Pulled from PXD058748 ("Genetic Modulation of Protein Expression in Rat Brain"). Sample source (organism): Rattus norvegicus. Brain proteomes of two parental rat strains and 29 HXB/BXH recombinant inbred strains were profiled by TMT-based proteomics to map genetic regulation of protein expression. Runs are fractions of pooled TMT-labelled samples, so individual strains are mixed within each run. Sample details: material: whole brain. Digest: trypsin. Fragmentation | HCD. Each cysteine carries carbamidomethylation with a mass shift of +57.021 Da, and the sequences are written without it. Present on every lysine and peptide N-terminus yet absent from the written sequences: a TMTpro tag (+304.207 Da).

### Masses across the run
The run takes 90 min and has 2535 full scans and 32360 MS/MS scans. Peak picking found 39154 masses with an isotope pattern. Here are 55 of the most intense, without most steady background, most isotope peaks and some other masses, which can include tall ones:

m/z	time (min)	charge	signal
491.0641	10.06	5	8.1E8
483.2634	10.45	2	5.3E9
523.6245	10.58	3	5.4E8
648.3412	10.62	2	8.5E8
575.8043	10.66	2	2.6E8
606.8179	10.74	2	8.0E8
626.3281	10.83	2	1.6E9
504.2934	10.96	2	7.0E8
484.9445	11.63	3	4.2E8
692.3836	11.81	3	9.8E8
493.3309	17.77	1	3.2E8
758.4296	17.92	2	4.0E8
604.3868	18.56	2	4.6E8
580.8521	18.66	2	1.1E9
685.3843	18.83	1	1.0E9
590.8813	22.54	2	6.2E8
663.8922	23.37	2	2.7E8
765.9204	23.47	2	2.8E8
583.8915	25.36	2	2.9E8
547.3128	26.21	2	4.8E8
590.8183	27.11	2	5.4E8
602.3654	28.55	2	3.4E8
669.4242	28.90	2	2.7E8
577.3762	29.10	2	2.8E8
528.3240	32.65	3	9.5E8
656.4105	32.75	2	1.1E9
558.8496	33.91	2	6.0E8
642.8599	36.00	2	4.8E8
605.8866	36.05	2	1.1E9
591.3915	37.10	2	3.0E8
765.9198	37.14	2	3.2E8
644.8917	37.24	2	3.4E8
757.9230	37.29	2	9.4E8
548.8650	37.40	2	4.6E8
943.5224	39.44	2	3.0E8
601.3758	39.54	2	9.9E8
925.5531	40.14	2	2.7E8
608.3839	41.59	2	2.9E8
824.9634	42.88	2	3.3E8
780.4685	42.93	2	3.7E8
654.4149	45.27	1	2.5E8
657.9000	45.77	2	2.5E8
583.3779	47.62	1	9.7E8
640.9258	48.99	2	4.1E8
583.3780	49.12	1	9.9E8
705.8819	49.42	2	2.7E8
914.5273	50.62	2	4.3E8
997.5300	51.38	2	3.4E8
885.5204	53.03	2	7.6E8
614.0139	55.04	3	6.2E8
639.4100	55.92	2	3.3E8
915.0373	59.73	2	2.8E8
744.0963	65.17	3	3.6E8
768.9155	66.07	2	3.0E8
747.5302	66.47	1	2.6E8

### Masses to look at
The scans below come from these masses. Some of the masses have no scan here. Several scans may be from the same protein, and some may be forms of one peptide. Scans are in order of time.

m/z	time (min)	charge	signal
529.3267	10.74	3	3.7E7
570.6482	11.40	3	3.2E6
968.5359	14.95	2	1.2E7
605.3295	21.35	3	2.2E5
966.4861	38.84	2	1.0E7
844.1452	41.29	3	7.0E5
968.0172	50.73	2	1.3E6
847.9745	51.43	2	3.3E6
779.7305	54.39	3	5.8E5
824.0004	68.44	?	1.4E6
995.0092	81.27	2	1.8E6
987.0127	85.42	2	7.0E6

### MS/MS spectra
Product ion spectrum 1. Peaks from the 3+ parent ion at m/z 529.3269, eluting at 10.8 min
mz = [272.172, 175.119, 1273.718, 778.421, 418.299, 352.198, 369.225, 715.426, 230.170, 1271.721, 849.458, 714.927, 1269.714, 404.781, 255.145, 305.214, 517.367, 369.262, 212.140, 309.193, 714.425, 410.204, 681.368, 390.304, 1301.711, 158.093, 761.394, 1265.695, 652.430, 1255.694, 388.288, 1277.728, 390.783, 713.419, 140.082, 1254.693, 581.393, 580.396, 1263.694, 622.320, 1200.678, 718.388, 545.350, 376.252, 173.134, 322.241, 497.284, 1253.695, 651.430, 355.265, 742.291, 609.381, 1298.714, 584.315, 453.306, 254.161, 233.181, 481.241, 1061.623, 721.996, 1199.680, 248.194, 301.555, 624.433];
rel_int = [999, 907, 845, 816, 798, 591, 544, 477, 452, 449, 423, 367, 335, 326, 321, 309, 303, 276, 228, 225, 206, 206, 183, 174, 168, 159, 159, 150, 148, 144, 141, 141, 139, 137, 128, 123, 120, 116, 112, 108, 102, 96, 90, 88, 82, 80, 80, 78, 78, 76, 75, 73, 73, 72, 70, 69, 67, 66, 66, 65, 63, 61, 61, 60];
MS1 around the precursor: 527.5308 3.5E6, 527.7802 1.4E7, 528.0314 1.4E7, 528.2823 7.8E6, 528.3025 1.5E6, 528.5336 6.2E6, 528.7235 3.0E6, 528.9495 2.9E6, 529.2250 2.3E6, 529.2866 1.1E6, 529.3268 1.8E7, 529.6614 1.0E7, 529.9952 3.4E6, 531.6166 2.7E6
Match: KAPPSQPPR
Probability correct: 0.99
Identified fragments: 175.119 = y1, 272.172 = y2, 369.225 = y3, 497.284 = y4, 584.315 = y5, 681.368 = y6, 778.421 = y7, 849.458 = y8, 369.262 = b1++, 404.781 = b2++, 453.306 = b3++, 545.350 = b5++, 609.381 = b6++, 158.093 = y1-NH3, 254.161 = y2-H2O, 255.145 = y2-NH3, 352.198 = y3-NH3, 761.394 = y7-NH3, 410.204 = int PPSQ, 305.214 = cleaved tag

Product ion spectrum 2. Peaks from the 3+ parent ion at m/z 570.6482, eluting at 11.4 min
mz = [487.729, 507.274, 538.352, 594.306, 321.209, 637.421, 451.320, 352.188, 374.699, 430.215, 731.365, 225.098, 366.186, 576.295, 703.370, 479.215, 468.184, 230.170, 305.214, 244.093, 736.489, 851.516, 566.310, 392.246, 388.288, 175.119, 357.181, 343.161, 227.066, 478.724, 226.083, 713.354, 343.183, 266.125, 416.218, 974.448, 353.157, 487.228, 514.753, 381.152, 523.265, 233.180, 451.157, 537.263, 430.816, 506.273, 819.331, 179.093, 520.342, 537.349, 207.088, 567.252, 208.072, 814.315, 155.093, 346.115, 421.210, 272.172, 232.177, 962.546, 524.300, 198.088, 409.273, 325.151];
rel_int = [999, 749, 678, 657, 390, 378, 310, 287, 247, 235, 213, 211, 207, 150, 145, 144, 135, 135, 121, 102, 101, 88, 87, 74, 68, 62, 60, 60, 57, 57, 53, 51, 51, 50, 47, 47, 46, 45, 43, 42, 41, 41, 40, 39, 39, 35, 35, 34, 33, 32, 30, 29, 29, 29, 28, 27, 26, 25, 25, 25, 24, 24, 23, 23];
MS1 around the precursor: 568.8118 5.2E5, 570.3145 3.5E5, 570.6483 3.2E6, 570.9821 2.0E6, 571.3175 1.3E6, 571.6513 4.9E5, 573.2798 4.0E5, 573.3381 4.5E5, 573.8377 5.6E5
Match: SDSHQDVVSK
Probability correct: 0.99
Identified fragments: 451.320 = y1, 538.352 = y2, 637.421 = y3, 736.489 = y4, 851.516 = y5, 392.246 = b1, 507.274 = b2, 594.306 = b3, 731.365 = b4, 366.186 = b4++, 430.215 = b5++, 974.448 = b6, 487.729 = b6++, 537.263 = b7++, 520.342 = y2-H2O, 962.546 = y6-NH3, 576.295 = b3-H2O, 713.354 = b4-H2O, 357.181 = b4-H2O++, 421.210 = b5-H2O++, 478.724 = b6-H2O++, 479.215 = b6-NH3++, 566.310 = a3, 703.370 = a4, 207.088 = int SH-H2O, 225.098 = int SH, 244.093 = int QD, 266.125 = int HQ, 343.161 = int QDV, 353.157 = int SHQ, 381.152 = int HQD, 468.184 = int DSHQ, 305.214 = cleaved tag

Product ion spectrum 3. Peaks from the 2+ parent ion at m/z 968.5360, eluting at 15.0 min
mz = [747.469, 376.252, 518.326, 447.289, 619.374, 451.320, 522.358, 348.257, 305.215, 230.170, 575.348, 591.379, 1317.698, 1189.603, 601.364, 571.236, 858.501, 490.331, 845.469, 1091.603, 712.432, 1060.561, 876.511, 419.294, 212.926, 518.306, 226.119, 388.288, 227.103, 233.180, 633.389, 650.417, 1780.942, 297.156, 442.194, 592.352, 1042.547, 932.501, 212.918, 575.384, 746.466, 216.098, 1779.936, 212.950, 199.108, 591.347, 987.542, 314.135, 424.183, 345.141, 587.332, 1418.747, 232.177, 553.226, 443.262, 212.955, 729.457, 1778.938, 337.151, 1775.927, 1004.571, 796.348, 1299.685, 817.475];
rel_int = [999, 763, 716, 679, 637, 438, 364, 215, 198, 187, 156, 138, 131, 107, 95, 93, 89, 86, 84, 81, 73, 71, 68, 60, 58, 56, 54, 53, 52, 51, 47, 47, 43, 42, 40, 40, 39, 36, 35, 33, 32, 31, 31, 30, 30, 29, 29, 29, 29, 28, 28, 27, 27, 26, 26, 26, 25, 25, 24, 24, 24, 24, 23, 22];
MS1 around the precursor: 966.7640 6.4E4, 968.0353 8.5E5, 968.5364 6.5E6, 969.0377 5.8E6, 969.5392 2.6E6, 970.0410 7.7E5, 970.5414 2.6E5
Match: AAATPESQEPQAK
Probability correct: 0.99
Identified fragments: 451.320 = y1, 522.358 = y2, 650.417 = y3, 747.469 = y4, 876.511 = y5, 1004.571 = y6, 1091.603 = y7, 1317.698 = y9, 1418.747 = y10, 376.252 = b1, 447.289 = b2, 518.326 = b3, 619.374 = b4, 845.469 = b6, 932.501 = b7, 1060.561 = b8, 1189.603 = b9, 633.389 = y3-NH3, 729.457 = y4-H2O, 858.501 = y5-H2O, 987.542 = y6-NH3, 1299.685 = y9-H2O, 601.364 = b4-H2O, 1042.547 = b8-H2O, 348.257 = a1, 419.294 = a2, 490.331 = a3, 591.379 = a4, 817.475 = a6, 199.108 = int TP, 216.098 = int SQ, 226.119 = int PQ, 227.103 = int PE, 297.156 = int PQA, 314.135 = int PES, 345.141 = int ESQ, 442.194 = int PESQ, 571.236 = int PESQE, 305.215 = cleaved tag

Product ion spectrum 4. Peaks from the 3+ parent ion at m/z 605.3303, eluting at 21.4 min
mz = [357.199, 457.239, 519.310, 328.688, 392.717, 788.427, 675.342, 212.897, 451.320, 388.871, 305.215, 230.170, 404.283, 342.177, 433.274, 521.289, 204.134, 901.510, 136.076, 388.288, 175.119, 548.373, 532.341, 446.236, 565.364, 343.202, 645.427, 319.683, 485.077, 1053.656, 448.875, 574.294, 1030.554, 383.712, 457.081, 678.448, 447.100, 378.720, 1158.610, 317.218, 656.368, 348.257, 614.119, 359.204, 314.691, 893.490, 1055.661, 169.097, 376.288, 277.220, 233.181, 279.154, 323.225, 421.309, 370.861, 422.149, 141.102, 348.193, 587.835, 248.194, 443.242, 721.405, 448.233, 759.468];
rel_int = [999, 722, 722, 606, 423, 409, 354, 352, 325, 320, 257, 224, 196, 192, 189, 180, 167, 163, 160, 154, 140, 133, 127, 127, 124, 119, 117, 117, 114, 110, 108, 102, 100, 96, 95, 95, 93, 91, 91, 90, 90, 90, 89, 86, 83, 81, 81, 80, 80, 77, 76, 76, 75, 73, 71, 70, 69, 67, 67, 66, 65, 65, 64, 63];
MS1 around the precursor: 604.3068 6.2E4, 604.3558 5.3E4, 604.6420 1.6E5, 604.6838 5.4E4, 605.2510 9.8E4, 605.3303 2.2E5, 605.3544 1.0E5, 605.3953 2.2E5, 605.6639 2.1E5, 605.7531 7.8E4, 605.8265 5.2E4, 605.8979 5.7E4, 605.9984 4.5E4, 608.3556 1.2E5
Match: VDHGAEIITQSPSR
Probability correct: 0.99
Identified fragments: 175.119 = y1, 359.204 = y3, 446.236 = y4, 574.294 = y5, 675.342 = y6, 788.427 = y7, 901.510 = y8, 1030.554 = y9, 1158.610 = y11, 404.283 = b1, 519.310 = b2, 656.368 = b3, 328.688 = b3++, 357.199 = b4++, 392.717 = b5++, 457.239 = b6++, 342.177 = y3-NH3, 319.683 = b3-H2O++, 348.193 = b4-H2O++, 383.712 = b5-H2O++, 448.233 = b6-H2O++, 376.288 = a1, 305.215 = cleaved tag

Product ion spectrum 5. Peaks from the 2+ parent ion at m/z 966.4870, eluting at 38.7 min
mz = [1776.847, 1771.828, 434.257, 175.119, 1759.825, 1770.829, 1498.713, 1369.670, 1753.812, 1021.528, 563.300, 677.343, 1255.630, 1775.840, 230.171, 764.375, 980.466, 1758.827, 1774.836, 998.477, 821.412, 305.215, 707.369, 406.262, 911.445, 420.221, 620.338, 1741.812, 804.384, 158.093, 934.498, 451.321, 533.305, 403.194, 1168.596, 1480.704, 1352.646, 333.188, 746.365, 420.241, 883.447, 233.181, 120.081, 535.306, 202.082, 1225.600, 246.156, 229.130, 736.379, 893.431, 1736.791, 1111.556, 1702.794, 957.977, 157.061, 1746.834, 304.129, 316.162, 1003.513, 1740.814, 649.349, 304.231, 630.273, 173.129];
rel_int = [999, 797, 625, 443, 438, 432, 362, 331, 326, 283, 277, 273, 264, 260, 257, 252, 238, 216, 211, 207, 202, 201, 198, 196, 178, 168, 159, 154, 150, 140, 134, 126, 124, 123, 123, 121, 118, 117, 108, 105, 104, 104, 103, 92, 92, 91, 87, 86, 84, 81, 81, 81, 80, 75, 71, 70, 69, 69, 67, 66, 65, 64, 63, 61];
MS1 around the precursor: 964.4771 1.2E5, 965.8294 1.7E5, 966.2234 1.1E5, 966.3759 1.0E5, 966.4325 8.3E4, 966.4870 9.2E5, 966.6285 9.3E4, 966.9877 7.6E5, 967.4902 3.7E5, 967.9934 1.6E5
Match: EENSFSLNSSISSAR
Probability correct: 0.99
Identified fragments: 175.119 = y1, 246.156 = y2, 333.188 = y3, 420.221 = y4, 533.305 = y5, 620.338 = y6, 707.369 = y7, 821.412 = y8, 934.498 = y9, 1021.528 = y10, 1168.596 = y11, 1255.630 = y12, 1369.670 = y13, 1498.713 = y14, 434.257 = b1, 563.300 = b2, 677.343 = b3, 764.375 = b4, 911.445 = b5, 998.477 = b6, 1111.556 = b7, 1225.600 = b8, 158.093 = y1-NH3, 229.130 = y2-NH3, 316.162 = y3-NH3, 403.194 = y4-NH3, 804.384 = y8-NH3, 1003.513 = y10-H2O, 1352.646 = y13-NH3, 1480.704 = y14-H2O, 746.365 = b4-H2O, 893.431 = b5-H2O, 980.466 = b6-H2O, 1740.814 = b14-NH3, 406.262 = a1, 535.306 = a2, 649.349 = a3, 736.379 = a4, 883.447 = a5, 957.977 = parent-NH3++, 202.082 = int NS, 120.081 = immonium F, 305.215 = cleaved tag

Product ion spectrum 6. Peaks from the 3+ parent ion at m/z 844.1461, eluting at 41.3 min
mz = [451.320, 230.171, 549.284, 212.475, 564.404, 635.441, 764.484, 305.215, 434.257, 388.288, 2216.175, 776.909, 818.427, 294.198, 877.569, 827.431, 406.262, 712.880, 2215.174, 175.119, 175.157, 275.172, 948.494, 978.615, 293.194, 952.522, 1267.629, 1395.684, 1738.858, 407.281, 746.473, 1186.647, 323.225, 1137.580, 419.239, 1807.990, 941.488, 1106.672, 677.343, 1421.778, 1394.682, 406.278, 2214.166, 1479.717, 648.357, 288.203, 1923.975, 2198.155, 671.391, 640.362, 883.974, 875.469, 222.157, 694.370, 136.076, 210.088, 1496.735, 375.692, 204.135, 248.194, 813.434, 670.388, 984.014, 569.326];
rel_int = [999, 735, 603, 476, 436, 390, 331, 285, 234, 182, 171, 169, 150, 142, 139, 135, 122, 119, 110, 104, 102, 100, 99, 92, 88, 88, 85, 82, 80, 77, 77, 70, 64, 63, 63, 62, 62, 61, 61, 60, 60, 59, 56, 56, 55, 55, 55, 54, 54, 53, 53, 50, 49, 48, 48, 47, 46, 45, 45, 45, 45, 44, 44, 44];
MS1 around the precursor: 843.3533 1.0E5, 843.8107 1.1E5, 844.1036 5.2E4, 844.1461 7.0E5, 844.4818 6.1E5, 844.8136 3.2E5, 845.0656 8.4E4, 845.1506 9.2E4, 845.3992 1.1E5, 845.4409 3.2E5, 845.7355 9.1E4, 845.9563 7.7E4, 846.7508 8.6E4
Match: EDQKGEEQTIEALK
Probability correct: 0.99
Identified fragments: 451.320 = y1, 564.404 = y2, 635.441 = y3, 764.484 = y4, 877.569 = y5, 978.615 = y6, 1106.672 = y7, 1421.778 = y10, 434.257 = b1, 549.284 = b2, 677.343 = b3, 648.357 = b6++, 712.880 = b7++, 776.909 = b8++, 827.431 = b9++, 883.974 = b10++, 948.494 = b11++, 984.014 = b12++, 746.473 = y4-H2O, 818.427 = b9-H2O++, 875.469 = b10-NH3++, 406.262 = a1, 305.215 = cleaved tag

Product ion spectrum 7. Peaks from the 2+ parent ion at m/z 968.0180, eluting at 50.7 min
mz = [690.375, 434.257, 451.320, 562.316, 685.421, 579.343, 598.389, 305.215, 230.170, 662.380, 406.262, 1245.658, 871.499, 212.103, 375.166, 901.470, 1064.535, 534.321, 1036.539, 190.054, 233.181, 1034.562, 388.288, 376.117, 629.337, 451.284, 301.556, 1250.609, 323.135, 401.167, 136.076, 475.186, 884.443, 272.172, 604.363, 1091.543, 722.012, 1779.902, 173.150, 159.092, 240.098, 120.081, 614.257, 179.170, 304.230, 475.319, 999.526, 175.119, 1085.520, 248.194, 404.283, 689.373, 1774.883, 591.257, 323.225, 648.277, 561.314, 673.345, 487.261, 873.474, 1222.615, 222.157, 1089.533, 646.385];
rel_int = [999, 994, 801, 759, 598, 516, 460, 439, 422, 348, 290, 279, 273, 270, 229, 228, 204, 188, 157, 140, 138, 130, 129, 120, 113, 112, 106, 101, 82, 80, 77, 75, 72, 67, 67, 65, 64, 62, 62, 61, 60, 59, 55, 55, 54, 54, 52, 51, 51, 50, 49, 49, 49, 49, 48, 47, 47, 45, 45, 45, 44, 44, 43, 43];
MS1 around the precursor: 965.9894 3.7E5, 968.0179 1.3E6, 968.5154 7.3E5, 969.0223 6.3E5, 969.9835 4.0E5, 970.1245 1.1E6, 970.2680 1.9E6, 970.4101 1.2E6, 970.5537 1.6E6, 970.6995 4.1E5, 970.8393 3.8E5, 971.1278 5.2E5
Match: EQQPNYWSFK
Probability correct: 0.99
Identified fragments: 451.320 = y1, 598.389 = y2, 685.421 = y3, 871.499 = y4, 1034.562 = y5, 1245.658 = y7, 434.257 = b1, 562.316 = b2, 690.375 = b3, 901.470 = b5, 1064.535 = b6, 1250.609 = b7, 673.345 = b3-NH3, 884.443 = b5-NH3, 406.262 = a1, 534.321 = a2, 662.380 = a3, 873.474 = a5, 1036.539 = a6, 1222.615 = a7, 212.103 = int PN, 375.166 = int PNY, 648.277 = int PNYWS, 120.081 = immonium F, 136.076 = immonium Y, 159.092 = immonium W, 305.215 = cleaved tag

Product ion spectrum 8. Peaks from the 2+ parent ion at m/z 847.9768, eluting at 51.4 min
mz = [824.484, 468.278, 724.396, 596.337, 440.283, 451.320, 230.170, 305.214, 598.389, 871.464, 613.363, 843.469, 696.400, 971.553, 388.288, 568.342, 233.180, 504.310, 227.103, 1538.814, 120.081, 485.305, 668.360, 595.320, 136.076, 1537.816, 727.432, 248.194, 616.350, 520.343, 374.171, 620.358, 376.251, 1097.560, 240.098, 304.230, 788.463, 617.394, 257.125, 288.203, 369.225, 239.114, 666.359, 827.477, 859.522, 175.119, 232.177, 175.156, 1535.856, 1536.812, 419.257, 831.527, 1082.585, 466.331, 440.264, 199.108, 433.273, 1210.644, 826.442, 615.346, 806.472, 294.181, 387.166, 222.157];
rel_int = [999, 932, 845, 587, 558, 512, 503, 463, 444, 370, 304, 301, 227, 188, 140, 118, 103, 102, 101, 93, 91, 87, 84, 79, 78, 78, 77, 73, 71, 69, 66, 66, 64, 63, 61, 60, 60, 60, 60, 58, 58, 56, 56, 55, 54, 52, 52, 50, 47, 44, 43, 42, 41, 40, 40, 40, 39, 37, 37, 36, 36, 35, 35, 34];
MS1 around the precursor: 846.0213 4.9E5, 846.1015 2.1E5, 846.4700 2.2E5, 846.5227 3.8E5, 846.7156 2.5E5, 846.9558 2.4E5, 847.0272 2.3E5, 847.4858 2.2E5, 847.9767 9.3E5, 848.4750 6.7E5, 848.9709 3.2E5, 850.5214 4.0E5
Match: YQQFPEFK
Probability correct: 0.99
Identified fragments: 451.320 = y1, 598.389 = y2, 727.432 = y3, 824.484 = y4, 971.553 = y5, 468.278 = b1, 596.337 = b2, 724.396 = b3, 871.464 = b4, 1097.560 = b6, 806.472 = y4-H2O, 1082.585 = y6-NH3, 1210.644 = y7-NH3, 440.283 = a1, 568.342 = a2, 696.400 = a3, 843.469 = a4, 199.108 = int PE-CO, 227.103 = int PE, 257.125 = int QQ, 374.171 = int FPE, 120.081 = immonium F, 136.076 = immonium Y, 305.214 = cleaved tag

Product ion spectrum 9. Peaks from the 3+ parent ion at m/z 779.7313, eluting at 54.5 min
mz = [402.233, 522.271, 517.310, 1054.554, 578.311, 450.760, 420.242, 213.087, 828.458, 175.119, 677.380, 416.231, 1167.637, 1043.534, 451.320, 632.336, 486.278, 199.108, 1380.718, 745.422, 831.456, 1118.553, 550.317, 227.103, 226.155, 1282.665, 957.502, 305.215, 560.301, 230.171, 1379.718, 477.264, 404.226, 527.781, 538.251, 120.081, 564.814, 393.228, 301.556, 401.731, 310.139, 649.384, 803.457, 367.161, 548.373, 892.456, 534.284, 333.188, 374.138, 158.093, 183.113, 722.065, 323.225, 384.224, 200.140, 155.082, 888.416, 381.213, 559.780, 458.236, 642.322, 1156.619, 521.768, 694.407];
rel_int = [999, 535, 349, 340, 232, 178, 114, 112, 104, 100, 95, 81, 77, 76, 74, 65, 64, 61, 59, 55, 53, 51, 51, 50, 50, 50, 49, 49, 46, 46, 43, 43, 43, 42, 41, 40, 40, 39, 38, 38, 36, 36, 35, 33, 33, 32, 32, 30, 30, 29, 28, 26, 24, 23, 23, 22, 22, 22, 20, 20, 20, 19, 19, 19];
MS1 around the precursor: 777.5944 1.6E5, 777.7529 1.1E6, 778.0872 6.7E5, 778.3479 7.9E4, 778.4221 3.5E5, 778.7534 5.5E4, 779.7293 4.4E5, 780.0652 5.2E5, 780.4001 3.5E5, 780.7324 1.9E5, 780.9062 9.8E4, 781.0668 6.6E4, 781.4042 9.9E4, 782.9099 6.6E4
Match: NGTVM(ox)APDLPEM(ox)LDLAGTR
Probability correct: 0.90
Identified fragments: 175.119 = y1, 333.188 = y3, 404.226 = y4, 517.310 = y5, 632.336 = y6, 745.422 = y7, 892.456 = y8, 1118.553 = y10, 559.780 = y10++, 158.093 = y1-NH3, 828.458 = y8-CH4SO, 957.502 = y9-CH4SO, 1054.554 = y10-CH4SO, 527.781 = y10-CH4SO++, 1167.637 = y11-CH4SO, 1282.665 = y12-CH4SO, 1379.718 = y13-CH4SO, 560.301 = b3-NH3, 305.215 = cleaved tag, 1380.718 = y13-CH4SO isotope

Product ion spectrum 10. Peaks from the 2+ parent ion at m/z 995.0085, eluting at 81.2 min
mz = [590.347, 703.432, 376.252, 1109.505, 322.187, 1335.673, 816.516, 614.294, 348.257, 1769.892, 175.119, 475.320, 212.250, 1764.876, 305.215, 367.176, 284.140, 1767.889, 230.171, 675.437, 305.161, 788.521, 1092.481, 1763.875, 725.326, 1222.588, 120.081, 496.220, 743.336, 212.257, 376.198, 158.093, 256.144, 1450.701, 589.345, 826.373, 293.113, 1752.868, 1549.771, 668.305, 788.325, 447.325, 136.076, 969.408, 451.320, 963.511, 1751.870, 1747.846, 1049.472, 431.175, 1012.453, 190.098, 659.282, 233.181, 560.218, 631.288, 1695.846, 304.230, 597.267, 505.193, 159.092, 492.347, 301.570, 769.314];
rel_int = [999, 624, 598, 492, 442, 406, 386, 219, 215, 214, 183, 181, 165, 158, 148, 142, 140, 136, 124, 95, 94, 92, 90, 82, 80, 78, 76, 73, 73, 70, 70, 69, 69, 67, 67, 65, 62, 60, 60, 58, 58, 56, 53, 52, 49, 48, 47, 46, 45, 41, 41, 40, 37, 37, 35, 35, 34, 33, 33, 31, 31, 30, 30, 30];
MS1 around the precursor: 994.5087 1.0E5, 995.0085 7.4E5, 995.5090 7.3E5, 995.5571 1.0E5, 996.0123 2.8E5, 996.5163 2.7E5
Match: AVDLIPWM(ox)EYEFR
Probability correct: 0.98
Identified fragments: 175.119 = y1, 322.187 = y2, 614.294 = y4, 743.336 = y5, 376.252 = b1, 475.320 = b2, 590.347 = b3, 703.432 = b4, 816.516 = b5, 158.093 = y1-NH3, 305.161 = y2-NH3, 597.267 = y4-NH3, 725.326 = y5-H2O, 826.373 = y6-CH4SO, 1012.453 = y7-CH4SO, 1109.505 = y8-CH4SO, 1222.588 = y9-CH4SO, 1335.673 = y10-CH4SO, 1450.701 = y11-CH4SO, 1549.771 = y12-CH4SO, 348.257 = a1, 447.325 = a2, 675.437 = a4, 788.521 = a5, 256.144 = int PW-CO, 284.140 = int PW, 293.113 = int EY, 431.175 = int PWM(ox), 560.218 = int PWM(ox)E, 120.081 = immonium F, 136.076 = immonium Y, 159.092 = immonium W, 305.215 = cleaved tag

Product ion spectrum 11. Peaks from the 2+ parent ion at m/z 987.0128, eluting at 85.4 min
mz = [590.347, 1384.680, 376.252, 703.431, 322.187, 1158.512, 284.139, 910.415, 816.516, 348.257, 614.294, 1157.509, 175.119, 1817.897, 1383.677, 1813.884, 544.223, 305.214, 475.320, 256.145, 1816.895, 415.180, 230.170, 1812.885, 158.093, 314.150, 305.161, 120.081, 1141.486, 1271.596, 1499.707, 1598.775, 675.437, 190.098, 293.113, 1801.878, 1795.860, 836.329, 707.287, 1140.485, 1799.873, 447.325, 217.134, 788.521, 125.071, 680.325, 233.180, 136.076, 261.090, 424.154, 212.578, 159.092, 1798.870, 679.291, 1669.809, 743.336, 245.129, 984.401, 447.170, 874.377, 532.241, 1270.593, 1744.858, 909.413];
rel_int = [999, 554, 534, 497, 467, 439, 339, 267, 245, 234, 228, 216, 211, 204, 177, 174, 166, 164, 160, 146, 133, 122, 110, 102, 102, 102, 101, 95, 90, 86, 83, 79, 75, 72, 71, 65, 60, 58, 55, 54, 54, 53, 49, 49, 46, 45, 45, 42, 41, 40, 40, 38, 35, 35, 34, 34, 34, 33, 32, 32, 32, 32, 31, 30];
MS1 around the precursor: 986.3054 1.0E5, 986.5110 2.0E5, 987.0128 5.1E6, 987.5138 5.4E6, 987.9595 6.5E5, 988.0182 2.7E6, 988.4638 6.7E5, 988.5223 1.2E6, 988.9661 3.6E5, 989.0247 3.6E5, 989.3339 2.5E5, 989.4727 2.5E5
Compared with scan 10, this peptide measures about 15.99 Da lighter. Recurring here: that scan's b2, b3, b4, b5, y1, y2, y4 and y5.
Match: AVDLIPWMEYEFR
Probability correct: 0.99
Identified fragments: 175.119 = y1, 322.187 = y2, 614.294 = y4, 743.336 = y5, 874.377 = y6, 1157.509 = y8, 1270.593 = y9, 1383.677 = y10, 376.252 = b1, 475.320 = b2, 590.347 = b3, 703.431 = b4, 816.516 = b5, 158.093 = y1-NH3, 305.161 = y2-NH3, 1140.485 = y8-NH3, 348.257 = a1, 447.325 = a2, 675.437 = a4, 788.521 = a5, 256.145 = int PW-CO, 261.090 = int ME, 284.139 = int PW, 293.113 = int EY, 415.180 = int PWM, 424.154 = int MEY, 447.170 = int WME, 544.223 = int PWME, 707.287 = int PWMEY, 836.329 = int PWMEYE, 120.081 = immonium F, 136.076 = immonium Y, 159.092 = immonium W, 305.214 = cleaved tag

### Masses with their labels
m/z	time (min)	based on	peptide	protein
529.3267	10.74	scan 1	KAPPSQPPR	Cntn1
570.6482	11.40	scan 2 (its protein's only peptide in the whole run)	SDSHQDVVSK	Washc2 (rests on one peptide)
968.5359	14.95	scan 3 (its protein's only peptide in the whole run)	AAATPESQEPQAK	Marcksl1 (rests on one peptide)
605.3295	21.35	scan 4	VDHGAEIITQSPSR	Map2
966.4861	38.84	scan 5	EENSFSLNSSISSAR	Map2
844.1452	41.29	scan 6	EDQKGEEQTIEALK	Map2 (or a close relative)
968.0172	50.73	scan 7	EQQPNYWSFK	Srcin1
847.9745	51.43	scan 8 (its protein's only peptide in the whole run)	YQQFPEFK	Cox15 (rests on one peptide)
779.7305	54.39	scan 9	NGTVM(ox)APDLPEM(ox)LDLAGTR	Map2
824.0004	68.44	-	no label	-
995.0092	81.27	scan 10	AVDLIPWM(ox)EYEFR	Cntn1
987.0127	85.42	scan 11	AVDLIPWMEYEFR	Cntn1

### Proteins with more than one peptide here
- Scans 1, 10 and 11: 2 peptides of Contactin-1 (Cntn1, Q63198). These scans cover residues 670-682 and 904-912 of its 1021 residues.
- Scans 4, 5, 6 and 9: 4 peptides of Microtubule-associated protein 2 (Map2, P15146). These scans cover residues 482-495, 802-820, 1566-1580 and 1806-1819 of its 1861 residues. 1 of the peptides could also come from a close relative.